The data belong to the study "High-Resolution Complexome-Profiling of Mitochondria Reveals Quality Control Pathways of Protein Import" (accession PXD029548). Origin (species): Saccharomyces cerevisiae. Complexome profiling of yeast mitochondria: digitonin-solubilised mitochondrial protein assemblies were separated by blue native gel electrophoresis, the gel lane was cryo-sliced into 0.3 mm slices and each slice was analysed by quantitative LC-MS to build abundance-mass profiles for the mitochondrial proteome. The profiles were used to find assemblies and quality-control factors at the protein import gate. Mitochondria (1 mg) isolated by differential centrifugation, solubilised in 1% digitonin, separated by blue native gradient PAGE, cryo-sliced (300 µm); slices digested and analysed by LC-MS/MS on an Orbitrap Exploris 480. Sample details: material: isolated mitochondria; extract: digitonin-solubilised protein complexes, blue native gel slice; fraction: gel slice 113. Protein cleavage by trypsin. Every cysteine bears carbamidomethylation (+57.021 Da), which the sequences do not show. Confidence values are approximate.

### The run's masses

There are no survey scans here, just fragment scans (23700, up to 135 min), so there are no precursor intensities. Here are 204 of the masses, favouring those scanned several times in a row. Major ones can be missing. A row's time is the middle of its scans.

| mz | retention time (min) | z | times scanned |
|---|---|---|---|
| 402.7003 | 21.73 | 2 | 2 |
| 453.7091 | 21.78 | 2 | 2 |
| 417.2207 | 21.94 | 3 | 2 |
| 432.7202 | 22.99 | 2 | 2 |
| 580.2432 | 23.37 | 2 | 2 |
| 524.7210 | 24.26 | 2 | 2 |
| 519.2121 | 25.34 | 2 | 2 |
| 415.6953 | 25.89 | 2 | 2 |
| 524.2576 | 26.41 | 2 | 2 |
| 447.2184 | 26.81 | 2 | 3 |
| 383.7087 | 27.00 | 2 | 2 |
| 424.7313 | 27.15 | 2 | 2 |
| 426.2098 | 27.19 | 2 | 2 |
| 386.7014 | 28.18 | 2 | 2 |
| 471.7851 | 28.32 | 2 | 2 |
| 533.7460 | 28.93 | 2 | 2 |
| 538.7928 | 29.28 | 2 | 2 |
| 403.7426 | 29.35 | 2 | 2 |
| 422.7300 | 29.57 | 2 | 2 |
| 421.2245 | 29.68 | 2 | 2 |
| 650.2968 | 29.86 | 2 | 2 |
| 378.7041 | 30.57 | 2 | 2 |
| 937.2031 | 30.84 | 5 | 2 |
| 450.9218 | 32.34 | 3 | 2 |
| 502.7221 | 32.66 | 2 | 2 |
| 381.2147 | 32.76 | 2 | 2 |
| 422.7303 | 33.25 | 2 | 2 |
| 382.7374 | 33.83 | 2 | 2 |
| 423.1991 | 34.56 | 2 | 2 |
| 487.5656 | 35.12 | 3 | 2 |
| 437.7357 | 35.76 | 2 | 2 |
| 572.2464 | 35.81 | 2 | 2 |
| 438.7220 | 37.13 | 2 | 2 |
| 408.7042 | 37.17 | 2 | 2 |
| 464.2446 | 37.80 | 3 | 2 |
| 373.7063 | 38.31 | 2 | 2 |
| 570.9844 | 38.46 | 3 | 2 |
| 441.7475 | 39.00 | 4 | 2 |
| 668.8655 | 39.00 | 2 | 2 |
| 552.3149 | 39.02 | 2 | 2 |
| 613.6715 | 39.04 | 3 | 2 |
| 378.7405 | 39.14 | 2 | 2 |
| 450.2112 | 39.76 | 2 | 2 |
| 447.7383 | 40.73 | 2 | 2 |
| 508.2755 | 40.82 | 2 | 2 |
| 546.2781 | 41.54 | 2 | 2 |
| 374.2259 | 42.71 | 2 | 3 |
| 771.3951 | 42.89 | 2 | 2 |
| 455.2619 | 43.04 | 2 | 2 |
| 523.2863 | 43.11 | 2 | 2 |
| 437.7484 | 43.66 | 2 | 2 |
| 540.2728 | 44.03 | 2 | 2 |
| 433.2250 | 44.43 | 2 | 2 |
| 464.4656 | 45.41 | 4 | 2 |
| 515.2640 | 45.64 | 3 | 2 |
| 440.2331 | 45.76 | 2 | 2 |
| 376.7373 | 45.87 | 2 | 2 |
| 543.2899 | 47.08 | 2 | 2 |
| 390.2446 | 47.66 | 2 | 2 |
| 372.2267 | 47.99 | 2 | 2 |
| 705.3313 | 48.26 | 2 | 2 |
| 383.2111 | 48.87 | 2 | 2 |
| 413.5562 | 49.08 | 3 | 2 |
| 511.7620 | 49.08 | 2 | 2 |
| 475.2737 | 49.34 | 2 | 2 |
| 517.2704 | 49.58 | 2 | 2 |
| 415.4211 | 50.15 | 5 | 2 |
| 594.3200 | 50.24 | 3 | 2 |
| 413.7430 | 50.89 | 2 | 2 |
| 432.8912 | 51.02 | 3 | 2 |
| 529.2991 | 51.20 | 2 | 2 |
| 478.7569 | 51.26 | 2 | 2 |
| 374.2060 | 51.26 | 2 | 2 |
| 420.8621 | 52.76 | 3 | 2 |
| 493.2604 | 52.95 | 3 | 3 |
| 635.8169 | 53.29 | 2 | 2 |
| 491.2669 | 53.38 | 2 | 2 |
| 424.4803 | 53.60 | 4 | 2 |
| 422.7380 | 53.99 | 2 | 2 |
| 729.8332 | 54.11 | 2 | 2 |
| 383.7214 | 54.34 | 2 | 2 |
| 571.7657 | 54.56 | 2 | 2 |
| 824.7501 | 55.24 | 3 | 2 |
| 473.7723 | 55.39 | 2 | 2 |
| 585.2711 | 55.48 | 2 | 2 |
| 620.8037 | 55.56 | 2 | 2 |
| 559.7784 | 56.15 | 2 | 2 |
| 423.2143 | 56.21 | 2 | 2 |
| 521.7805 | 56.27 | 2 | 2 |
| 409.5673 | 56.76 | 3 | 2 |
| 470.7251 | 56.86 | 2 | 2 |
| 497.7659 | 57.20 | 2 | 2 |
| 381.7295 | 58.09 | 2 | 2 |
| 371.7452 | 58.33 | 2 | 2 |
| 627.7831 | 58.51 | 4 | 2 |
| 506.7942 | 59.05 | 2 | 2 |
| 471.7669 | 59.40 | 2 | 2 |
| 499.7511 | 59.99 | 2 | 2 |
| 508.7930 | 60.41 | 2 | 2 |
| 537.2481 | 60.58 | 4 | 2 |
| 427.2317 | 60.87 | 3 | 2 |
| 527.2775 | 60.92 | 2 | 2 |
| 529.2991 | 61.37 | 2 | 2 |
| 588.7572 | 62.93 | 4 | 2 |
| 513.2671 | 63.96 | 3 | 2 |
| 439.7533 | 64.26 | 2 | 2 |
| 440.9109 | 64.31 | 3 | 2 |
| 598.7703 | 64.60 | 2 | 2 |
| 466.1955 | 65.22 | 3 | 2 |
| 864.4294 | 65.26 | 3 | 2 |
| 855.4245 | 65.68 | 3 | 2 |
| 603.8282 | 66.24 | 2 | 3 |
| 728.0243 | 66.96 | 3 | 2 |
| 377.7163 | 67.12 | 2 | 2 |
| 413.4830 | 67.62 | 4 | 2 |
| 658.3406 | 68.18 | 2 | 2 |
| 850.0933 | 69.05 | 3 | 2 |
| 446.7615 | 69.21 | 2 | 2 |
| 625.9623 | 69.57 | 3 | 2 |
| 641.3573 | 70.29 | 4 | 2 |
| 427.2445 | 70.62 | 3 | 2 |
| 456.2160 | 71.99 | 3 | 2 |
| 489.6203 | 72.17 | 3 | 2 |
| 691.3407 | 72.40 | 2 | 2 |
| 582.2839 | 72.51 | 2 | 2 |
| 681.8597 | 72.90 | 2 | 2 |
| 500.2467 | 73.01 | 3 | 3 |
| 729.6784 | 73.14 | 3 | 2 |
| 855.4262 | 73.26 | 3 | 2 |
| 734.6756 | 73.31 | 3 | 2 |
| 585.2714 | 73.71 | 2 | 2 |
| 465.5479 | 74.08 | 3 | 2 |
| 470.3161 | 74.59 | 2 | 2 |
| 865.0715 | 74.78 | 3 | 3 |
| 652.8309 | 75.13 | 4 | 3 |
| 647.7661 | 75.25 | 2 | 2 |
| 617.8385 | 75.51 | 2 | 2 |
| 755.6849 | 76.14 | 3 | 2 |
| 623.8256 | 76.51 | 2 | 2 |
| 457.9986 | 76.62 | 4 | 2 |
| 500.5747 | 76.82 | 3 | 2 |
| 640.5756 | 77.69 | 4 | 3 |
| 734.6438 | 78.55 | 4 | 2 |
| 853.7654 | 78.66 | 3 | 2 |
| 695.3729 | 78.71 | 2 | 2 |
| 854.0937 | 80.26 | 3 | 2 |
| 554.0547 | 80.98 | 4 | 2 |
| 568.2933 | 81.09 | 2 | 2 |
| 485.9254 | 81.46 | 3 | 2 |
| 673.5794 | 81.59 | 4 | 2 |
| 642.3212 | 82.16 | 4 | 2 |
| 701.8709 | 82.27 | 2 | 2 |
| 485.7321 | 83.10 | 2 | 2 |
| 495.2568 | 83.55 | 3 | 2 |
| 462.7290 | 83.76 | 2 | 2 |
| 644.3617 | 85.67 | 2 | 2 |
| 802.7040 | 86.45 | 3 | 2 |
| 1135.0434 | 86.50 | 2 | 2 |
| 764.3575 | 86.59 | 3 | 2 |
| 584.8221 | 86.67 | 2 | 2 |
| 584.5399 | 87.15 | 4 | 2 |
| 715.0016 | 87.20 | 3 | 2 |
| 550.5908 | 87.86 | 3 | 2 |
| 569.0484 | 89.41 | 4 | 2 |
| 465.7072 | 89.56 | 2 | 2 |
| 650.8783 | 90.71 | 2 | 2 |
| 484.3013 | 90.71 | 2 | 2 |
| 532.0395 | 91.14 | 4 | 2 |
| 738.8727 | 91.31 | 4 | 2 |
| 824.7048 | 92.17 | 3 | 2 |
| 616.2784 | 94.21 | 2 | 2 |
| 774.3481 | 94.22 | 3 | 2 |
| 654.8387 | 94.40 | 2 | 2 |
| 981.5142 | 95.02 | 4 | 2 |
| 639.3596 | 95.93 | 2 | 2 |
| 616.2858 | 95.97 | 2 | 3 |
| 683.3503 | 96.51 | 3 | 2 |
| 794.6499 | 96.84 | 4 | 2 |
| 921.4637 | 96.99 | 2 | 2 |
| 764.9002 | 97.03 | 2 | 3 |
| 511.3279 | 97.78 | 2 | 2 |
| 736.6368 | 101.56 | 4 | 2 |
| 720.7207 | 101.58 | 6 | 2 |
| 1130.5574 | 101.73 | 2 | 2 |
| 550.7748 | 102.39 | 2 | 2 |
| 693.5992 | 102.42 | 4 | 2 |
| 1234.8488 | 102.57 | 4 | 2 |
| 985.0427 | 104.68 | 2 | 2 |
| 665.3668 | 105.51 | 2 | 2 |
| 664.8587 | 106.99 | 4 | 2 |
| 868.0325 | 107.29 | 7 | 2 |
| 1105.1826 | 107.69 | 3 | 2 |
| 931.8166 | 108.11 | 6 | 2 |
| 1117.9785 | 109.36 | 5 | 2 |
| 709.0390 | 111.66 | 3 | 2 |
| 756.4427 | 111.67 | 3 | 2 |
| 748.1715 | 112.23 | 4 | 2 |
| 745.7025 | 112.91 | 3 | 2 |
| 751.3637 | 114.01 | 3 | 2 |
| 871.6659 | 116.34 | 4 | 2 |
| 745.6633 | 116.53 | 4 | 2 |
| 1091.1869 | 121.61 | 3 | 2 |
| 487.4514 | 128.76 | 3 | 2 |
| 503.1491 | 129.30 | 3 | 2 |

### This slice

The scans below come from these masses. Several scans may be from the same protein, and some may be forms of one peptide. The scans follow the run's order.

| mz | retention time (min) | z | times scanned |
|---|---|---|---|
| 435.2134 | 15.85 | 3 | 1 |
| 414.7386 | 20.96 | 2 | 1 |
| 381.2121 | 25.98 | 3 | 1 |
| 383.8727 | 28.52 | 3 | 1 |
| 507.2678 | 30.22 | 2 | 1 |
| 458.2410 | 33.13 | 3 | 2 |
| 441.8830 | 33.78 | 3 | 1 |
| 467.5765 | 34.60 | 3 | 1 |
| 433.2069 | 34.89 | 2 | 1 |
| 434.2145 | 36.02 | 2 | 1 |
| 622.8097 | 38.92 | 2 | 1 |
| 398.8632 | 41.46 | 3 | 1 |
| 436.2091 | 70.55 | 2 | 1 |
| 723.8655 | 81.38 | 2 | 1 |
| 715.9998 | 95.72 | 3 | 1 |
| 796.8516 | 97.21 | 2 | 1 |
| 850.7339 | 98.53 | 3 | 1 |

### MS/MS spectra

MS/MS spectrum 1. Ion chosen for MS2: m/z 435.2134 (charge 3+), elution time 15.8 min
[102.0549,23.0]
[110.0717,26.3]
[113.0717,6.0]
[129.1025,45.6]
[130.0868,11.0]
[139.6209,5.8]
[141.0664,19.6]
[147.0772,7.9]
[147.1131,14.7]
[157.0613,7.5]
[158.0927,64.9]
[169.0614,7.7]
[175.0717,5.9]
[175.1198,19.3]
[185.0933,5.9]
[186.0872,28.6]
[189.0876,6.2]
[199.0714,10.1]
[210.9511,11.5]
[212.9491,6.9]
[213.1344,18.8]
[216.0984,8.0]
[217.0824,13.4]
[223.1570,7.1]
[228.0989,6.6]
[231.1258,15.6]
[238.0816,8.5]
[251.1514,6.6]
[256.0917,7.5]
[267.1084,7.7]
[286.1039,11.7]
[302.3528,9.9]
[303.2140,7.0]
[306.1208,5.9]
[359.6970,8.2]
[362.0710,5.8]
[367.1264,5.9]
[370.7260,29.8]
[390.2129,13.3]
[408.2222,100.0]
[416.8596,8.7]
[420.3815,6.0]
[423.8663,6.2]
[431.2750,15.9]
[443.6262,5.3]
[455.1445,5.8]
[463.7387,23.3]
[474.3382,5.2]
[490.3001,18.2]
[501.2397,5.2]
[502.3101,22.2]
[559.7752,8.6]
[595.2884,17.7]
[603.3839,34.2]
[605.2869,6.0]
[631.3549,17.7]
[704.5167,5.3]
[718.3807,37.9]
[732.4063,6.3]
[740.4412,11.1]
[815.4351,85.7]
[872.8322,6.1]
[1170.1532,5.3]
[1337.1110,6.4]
Putative peptide: NASSEPSEAQKR
Chance of being right: 99%
Ion assignments:
- 102.0549: immonium E
- 147.0772: SS-CO internal
- 157.0613: SS-H2O internal
- 158.0927: a2
- 169.0614: b2-NH3
- 175.0717: SS internal
- 175.1198: y1
- 185.0933: PS internal
- 186.0872: b2
- 189.0876: SE-CO internal
- 199.0714: SE-H2O internal
- 217.0824: SE internal
- 256.0917: b3-NH3
- 303.2140: y2
- 359.6970: y6++
- 408.2222: y7++
- 431.2750: y3
- 463.7387: y8-H2O++
- 502.3101: y4
- 559.7752: y10++
- 595.2884: y11++
- 631.3549: y5
- 718.3807: y6
- 815.4351: y7

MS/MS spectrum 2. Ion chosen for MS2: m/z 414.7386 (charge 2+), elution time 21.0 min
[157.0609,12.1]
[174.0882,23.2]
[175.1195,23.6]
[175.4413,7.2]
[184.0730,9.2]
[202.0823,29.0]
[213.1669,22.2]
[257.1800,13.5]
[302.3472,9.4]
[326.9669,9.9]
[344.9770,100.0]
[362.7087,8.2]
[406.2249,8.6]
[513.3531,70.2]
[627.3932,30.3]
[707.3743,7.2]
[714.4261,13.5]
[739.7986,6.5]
Putative peptide: NSNPLKR
Chance of being right: 98%
Ion assignments:
- 174.0882: a2
- 175.1195: y1
- 184.0730: b2-H2O
- 202.0823: b2
- 257.1800: y4++
- 406.2249: prec-NH3++
- 513.3531: y4
- 627.3932: y5
- 714.4261: y6

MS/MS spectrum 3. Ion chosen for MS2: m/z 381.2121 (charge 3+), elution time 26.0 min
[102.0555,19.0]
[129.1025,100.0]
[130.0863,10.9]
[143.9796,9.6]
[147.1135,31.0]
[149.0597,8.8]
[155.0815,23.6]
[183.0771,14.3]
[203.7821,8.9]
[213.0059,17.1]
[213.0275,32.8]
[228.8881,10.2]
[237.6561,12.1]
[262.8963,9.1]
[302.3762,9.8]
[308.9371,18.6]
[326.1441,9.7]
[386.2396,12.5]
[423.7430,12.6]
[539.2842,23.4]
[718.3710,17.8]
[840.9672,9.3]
Putative peptide: [-17.0265]-QALKDEAQKK
Chance of being right: 99%
Ion assignments:
- 102.0555: immonium E
- 129.1025: y1-H2O
- 130.0863: y1-NH3
- 147.1135: y1
- 155.0815: a2
- 183.0771: b2
- 237.6561: y4++
- 386.2396: y3-NH3
- 423.7430: y7++
- 539.2842: b5
- 718.3710: y6

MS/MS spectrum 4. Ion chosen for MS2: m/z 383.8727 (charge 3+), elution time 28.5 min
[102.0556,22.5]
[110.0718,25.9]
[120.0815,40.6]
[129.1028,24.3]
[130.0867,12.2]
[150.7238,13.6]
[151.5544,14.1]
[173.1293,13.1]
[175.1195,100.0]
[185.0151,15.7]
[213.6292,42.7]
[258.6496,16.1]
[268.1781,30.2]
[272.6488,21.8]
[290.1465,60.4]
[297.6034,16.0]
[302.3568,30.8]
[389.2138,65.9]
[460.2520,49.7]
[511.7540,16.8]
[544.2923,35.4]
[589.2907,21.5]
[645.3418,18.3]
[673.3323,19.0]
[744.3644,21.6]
Putative peptide: KRFEEAVDR
Chance of being right: 99%
Ion assignments:
- 102.0556: immonium E
- 120.0815: immonium F
- 175.1195: y1
- 268.1781: b2-NH3
- 272.6488: b4-NH3++
- 290.1465: y2
- 389.2138: y3
- 460.2520: y4
- 544.2923: b4-NH3
- 589.2907: y5
- 673.3323: b5-NH3
- 744.3644: b6-NH3

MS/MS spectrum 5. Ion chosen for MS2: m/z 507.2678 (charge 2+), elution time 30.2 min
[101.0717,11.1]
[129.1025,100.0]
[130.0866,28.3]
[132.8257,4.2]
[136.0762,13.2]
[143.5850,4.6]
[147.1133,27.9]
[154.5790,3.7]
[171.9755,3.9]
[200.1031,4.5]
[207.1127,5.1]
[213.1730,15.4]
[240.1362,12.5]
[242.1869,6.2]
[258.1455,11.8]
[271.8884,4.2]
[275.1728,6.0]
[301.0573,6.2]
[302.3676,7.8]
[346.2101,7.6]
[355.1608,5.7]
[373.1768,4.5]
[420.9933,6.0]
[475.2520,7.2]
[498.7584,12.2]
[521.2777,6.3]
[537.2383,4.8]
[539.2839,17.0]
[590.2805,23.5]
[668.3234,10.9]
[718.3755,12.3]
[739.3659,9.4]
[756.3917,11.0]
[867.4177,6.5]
Against scan 3, the neutral mass is about 128.09 Da lighter. Shared peaks include that scan's b5 and y1. Shifted by that mass: scan 3's y6 to 590.2805 (y5 here).
Putative peptide: [-17.0265]-QALKDEAQK
Chance of being right: 99%
Ion assignments:
- 101.0717: immonium Q
- 129.1025: y1-H2O
- 130.0866: y1-NH3
- 147.1133: y1
- 200.1031: AQ internal
- 242.1869: LK internal
- 258.1455: y2-NH3
- 275.1728: y2
- 346.2101: y3
- 475.2520: y4
- 498.7584: prec-NH3++
- 521.2777: b5-H2O
- 539.2839: b5
- 590.2805: y5
- 668.3234: b6
- 718.3755: y6
- 739.3659: b7
- 867.4177: b8

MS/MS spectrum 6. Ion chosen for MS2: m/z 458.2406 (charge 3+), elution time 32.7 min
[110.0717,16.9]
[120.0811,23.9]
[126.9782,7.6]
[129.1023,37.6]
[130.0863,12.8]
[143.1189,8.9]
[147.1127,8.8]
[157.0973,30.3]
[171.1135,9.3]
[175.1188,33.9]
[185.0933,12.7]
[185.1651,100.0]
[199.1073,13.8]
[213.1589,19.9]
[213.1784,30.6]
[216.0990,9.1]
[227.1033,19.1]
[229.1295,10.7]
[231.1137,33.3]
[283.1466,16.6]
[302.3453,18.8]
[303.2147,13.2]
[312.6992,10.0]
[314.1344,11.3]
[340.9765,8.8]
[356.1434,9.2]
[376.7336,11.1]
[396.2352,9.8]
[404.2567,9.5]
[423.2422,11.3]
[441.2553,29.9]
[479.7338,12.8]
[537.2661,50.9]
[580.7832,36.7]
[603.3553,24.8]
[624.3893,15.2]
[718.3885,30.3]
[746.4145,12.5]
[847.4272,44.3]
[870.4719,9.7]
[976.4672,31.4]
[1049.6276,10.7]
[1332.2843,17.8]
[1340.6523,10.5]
Putative peptide: VISPEEDAQTRK
Chance of being right: 99%
Ion assignments:
- 129.1023: y1-H2O
- 130.0863: y1-NH3
- 147.1127: y1
- 157.0973: SP-CO internal
- 185.0933: SP internal
- 185.1651: a2
- 199.1073: PE-CO internal
- 213.1589: b2
- 227.1033: PE internal
- 303.2147: y2
- 314.1344: SPE internal
- 356.1434: PEE internal
- 404.2567: y3
- 479.7338: y8-H2O++
- 537.2661: y9++
- 580.7832: y10++
- 603.3553: y5
- 718.3885: y6
- 847.4272: y7
- 976.4672: y8

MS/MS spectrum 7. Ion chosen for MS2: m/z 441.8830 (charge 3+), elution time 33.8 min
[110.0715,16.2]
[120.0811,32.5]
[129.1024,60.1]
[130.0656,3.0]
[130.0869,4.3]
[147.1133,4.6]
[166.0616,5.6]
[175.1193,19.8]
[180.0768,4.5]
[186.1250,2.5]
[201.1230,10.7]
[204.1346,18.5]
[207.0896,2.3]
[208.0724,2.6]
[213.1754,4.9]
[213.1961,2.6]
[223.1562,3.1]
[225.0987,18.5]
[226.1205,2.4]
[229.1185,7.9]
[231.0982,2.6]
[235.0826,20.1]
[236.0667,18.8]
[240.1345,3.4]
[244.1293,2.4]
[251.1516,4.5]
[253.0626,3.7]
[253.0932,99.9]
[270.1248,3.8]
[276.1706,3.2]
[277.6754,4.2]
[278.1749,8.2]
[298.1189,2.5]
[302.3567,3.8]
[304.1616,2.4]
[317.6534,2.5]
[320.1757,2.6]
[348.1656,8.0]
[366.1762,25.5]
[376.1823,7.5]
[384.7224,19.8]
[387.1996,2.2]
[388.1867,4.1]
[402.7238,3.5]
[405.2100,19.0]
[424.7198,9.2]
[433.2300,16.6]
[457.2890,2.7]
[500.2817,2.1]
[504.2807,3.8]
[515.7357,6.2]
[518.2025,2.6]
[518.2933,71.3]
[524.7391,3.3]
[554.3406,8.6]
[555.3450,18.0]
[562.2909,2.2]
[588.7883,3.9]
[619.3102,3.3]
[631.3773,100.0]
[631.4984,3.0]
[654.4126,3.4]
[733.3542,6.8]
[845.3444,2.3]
Putative peptide: FKEWNDKGDGK
Chance of being right: 99%
Ion assignments:
- 120.0811: immonium F
- 129.1024: y1-H2O
- 130.0869: y1-NH3
- 147.1133: y1
- 186.1250: y2-H2O
- 204.1346: y2
- 244.1293: y5-NH3++
- 276.1706: b2
- 376.1823: y4
- 387.1996: b3-H2O
- 388.1867: b3-NH3
- 405.2100: b3
- 504.2807: y5
- 515.7357: y9-H2O++
- 524.7391: y9++
- 588.7883: y10++
- 619.3102: y6
- 733.3542: y7

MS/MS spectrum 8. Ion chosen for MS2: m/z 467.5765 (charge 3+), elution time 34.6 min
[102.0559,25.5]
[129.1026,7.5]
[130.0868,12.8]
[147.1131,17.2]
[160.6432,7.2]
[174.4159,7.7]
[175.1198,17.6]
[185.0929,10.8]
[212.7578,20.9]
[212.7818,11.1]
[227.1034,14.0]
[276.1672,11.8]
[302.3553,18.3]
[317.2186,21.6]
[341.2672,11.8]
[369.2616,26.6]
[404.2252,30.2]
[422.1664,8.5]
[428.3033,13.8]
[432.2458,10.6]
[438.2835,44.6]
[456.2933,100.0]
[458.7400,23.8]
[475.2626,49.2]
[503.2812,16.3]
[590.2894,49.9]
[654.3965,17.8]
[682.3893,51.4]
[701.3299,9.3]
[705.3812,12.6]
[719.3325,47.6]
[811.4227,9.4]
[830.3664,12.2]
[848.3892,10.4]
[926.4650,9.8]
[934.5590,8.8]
Putative peptide: RVISPEEDAQTR
Chance of being right: 99%
Ion assignments:
- 102.0559: immonium E
- 175.1198: y1
- 185.0929: SP internal
- 227.1034: PE internal
- 276.1672: y2
- 341.2672: a3
- 369.2616: b3
- 404.2252: y3
- 438.2835: b4-H2O
- 456.2933: b4
- 475.2626: y4
- 590.2894: y5
- 654.3965: a6
- 682.3893: b6
- 719.3325: y6
- 830.3664: y7-H2O
- 926.4650: b8

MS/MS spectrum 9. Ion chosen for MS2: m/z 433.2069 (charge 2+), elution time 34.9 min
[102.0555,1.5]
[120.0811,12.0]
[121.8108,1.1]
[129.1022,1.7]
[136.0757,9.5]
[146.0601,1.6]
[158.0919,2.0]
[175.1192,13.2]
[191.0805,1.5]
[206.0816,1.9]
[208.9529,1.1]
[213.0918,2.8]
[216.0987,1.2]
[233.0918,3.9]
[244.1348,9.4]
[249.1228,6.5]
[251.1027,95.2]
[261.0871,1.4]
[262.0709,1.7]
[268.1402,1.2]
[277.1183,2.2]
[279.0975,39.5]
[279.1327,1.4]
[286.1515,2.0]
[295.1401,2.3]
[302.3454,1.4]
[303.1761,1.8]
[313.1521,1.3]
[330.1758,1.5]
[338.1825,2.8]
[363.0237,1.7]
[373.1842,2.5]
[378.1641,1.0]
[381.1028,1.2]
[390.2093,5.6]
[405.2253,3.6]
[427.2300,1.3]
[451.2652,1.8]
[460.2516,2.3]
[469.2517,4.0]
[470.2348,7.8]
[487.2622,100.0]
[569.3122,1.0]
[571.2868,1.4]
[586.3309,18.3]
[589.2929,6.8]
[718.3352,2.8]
Relative to scan 4, the neutral mass is about 284.20 Da lighter. Shared peaks include scan 4's y1, y4 and y5.
Putative peptide: FEEAVDR
Chance of being right: 90%
Ion assignments:
- 102.0555: immonium E
- 120.0811: immonium F
- 158.0919: y1-NH3
- 175.1192: y1
- 249.1228: a2
- 277.1183: b2
- 378.1641: a3
- 460.2516: y4
- 571.2868: y5-H2O
- 589.2929: y5
- 718.3352: y6

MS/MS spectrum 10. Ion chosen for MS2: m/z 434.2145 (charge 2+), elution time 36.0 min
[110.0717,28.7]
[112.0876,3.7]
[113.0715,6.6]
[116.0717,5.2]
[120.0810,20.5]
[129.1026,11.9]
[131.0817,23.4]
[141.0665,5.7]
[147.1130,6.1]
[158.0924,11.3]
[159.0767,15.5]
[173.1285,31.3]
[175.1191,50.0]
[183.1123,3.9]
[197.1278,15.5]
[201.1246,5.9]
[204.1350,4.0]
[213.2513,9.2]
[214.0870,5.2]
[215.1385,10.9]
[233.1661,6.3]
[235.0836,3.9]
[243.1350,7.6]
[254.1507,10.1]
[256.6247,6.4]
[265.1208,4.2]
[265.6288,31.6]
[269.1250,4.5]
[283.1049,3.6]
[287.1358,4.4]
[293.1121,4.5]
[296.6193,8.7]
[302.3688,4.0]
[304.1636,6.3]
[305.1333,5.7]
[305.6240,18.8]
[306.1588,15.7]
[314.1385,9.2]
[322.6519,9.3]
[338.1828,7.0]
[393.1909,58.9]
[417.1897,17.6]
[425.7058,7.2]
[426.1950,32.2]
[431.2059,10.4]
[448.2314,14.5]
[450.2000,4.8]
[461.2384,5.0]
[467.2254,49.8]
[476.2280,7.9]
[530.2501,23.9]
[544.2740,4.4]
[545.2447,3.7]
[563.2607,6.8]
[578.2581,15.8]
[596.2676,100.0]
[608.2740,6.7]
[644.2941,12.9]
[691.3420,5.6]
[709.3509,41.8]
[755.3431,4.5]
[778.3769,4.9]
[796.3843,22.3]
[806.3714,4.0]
Putative peptide: ASIEYER
Chance of being right: 99%
Ion assignments:
- 112.0876: immonium R-NH3
- 131.0817: a2
- 141.0665: b2-H2O
- 158.0924: y1-NH3
- 159.0767: b2
- 173.1285: SI-CO internal
- 175.1191: y1
- 183.1123: SI-H2O internal
- 201.1246: SI internal
- 215.1385: IE-CO internal
- 243.1350: IE internal
- 254.1507: b3-H2O
- 265.1208: EY-CO internal
- 287.1358: y2-NH3
- 293.1121: EY internal
- 304.1636: y2
- 425.7058: prec-NH3++
- 450.2000: y3-NH3
- 467.2254: y3
- 578.2581: y4-H2O
- 596.2676: y4
- 691.3420: y5-H2O
- 709.3509: y5
- 778.3769: y6-H2O
- 796.3843: y6

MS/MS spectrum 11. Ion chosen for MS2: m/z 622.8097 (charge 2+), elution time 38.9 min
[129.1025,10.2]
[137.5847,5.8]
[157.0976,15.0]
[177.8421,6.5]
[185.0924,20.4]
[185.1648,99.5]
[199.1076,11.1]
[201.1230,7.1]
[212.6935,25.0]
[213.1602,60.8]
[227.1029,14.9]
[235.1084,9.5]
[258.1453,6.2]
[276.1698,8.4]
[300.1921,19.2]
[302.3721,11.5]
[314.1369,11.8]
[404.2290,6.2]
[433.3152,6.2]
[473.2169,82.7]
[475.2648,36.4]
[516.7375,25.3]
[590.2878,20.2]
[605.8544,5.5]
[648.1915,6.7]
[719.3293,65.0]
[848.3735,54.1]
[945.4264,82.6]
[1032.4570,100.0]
Compared with scan 6, the neutral mass is about 128.10 Da lighter. Shared peaks include scan 6's b2. Shifted by that mass: that scan's y3 to 276.1698 (y2 here), y5 to 475.2648 (y4 here), y6 to 590.2878 (y5 here), y7 to 719.3293 (y6 here), y8 to 848.3735 (y7 here).
Putative peptide: VISPEEDAQTR
Chance of being right: 99%
Ion assignments:
- 157.0976: SP-CO internal
- 185.0924: SP internal
- 185.1648: a2
- 199.1076: PE-CO internal
- 201.1230: IS internal
- 213.1602: b2
- 227.1029: PE internal
- 276.1698: y2
- 300.1921: b3
- 314.1369: SPE internal
- 404.2290: y3
- 473.2169: y8++
- 475.2648: y4
- 516.7375: y9++
- 590.2878: y5
- 719.3293: y6
- 848.3735: y7
- 945.4264: y8
- 1032.4570: y9

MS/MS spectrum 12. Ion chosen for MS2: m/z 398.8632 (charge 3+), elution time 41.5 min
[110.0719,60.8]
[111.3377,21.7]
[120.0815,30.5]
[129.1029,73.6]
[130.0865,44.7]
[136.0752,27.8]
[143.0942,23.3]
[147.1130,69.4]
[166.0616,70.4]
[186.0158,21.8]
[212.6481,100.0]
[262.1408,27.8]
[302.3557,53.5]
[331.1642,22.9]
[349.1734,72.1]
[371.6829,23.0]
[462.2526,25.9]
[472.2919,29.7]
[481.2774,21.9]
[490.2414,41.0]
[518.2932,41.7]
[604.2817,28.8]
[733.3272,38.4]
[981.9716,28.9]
Putative peptide: ARDFNELSDK
Chance of being right: 99%
Ion assignments:
- 120.0815: immonium F
- 129.1029: y1-H2O
- 130.0865: y1-NH3
- 147.1130: y1
- 262.1408: y2
- 331.1642: y3-H2O
- 349.1734: y3
- 462.2526: y4
- 490.2414: b4
- 604.2817: b5
- 733.3272: b6

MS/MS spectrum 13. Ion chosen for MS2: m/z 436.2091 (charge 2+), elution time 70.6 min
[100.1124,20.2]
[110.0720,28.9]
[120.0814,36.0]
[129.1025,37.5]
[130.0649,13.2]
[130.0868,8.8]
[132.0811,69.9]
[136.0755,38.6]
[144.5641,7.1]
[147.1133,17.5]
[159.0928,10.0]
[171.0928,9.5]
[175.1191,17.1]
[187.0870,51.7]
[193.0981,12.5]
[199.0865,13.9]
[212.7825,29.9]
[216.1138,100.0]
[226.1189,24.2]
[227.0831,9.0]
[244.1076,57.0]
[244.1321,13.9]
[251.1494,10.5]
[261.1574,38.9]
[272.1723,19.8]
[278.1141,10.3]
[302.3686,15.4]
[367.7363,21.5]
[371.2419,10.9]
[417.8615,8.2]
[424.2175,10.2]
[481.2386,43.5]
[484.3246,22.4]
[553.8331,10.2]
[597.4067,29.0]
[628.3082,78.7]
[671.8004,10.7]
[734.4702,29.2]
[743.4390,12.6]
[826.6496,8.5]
Putative peptide: GWFGYNK
Chance of being right: 99%
Ion assignments:
- 120.0814: immonium F
- 129.1025: y1-H2O
- 130.0868: y1-NH3
- 136.0755: immonium Y
- 147.1133: y1
- 159.0928: immonium W
- 216.1138: a2
- 244.1076: b2
- 244.1321: y2-NH3
- 261.1574: y2
- 278.1141: YN internal
- 424.2175: y3
- 481.2386: y4
- 628.3082: y5

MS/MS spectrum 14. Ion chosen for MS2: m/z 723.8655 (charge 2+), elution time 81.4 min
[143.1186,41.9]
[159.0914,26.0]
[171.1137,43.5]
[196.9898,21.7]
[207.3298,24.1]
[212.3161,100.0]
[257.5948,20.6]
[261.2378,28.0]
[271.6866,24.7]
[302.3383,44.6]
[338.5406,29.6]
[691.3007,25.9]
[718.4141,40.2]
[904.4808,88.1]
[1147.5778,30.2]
Putative peptide: GLEGWGETAAQLSK
Chance of being right: 90%
Ion assignments:
- 143.1186: a2
- 159.0914: immonium W
- 171.1137: b2
- 718.4141: y7
- 904.4808: y9
- 1147.5778: y11

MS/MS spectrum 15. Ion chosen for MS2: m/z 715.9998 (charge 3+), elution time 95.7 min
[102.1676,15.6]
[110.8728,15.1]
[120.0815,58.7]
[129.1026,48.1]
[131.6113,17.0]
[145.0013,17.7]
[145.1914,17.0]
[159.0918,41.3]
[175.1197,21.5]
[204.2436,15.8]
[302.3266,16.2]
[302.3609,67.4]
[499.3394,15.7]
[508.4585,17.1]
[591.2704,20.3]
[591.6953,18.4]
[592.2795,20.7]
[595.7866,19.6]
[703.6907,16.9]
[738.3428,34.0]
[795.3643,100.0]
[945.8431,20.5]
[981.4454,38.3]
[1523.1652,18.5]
Putative peptide: AKDSSSQSIFNWGFSEAER
Chance of being right: 90%
Ion assignments:
- 120.0815: immonium F
- 159.0918: immonium W
- 175.1197: y1
- 591.2704: y5
- 738.3428: y6
- 795.3643: y7
- 981.4454: y8

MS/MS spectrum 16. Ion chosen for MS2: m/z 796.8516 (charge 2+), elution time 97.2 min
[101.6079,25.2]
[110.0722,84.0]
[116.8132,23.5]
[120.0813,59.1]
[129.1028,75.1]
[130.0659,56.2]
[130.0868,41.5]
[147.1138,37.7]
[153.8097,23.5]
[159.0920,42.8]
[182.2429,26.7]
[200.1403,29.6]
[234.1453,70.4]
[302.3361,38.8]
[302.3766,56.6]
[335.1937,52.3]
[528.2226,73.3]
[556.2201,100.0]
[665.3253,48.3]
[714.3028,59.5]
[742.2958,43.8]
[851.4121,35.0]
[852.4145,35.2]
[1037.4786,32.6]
Putative peptide: [-17.0265]-QYGSHWWSGWTSK
Chance of being right: 99%
Ion assignments:
- 110.0722: immonium H
- 129.1028: y1-H2O
- 130.0868: y1-NH3
- 147.1138: y1
- 159.0920: immonium W
- 234.1453: y2
- 335.1937: y3
- 528.2226: a5
- 556.2201: b5
- 665.3253: y6
- 714.3028: a6
- 742.2958: b6
- 851.4121: y7
- 852.4145: y7 isotope
- 1037.4786: y8

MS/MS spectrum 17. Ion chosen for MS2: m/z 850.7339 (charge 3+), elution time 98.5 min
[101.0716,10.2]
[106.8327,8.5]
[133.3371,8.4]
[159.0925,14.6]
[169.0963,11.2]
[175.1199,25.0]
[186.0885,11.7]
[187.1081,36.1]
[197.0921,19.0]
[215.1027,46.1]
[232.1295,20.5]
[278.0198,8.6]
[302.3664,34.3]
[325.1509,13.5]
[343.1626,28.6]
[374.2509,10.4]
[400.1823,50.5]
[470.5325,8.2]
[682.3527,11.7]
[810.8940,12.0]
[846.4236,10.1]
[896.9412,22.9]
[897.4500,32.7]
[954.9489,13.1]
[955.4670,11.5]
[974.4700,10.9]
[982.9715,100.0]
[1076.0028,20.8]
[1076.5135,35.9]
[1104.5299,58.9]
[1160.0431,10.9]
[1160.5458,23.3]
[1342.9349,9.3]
Putative peptide: [+27.9949]-SVQGWGDTAQEFGREELEEAKR
Chance of being right: 40%
Ion assignments:
- 101.0716: immonium Q
- 159.0925: immonium W
- 175.1199: y1
- 186.0885: QG internal
- 187.1081: a2
- 197.0921: b2-H2O
- 215.1027: b2
- 325.1509: b3-H2O
- 343.1626: b3
- 374.2509: y3
- 400.1823: b4
- 682.3527: y11++
- 810.8940: y13++
- 846.4236: y14++
- 896.9412: y15++
- 897.4500: y15++ isotope
- 974.4700: y17-NH3++
- 982.9715: y17++
- 1076.0028: y18++
- 1076.5135: y18++ isotope
- 1104.5299: y19++
- 1160.0431: y20-NH3++
- 1160.5458: y20-NH3++ isotope

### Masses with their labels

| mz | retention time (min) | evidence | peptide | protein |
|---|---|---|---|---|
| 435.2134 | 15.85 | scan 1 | NASSEPSEAQKR | OM45 |
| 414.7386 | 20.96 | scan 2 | NSNPLKR | OM45 |
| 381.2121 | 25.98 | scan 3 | [-17.0265]-QALKDEAQKK | OM45 |
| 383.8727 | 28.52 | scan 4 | KRFEEAVDR | OM45 |
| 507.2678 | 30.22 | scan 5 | [-17.0265]-QALKDEAQK | OM45 |
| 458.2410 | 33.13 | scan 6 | VISPEEDAQTRK | OM45 |
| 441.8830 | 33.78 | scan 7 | FKEWNDKGDGK | OM45 |
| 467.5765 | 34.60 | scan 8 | RVISPEEDAQTR | OM45 |
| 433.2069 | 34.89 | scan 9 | FEEAVDR | OM45 |
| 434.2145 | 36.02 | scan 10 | ASIEYER | OM45 |
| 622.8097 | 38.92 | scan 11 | VISPEEDAQTR | OM45 |
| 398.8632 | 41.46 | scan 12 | ARDFNELSDK | OM45 |
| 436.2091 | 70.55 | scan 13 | GWFGYNK | OM45 |
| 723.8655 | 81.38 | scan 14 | GLEGWGETAAQLSK | OM45 |
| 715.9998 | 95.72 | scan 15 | AKDSSSQSIFNWGFSEAER | OM45 |
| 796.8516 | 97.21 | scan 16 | [-17.0265]-QYGSHWWSGWTSK | OM45 |
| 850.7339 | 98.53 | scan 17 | [+27.9949]-SVQGWGDTAQEFGREELEEAKR (only a guess) | OM45, if the peptide is right |

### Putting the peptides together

- Scans 1, 2, 3, 4, 5, 6, 7, 8, 9, 10, 11, 12, 13, 14, 15 and 16: 16 peptides of Mitochondrial outer membrane protein OM45 (OM45, P16547). These scans cover residues 91-103, 109-127, 141-149, 169-175, 179-188, 195-201, 241-252, 263-269, 284-297, 334-346, 352-361 and 376-386 of its 393 residues. Scan 17 may belong here too.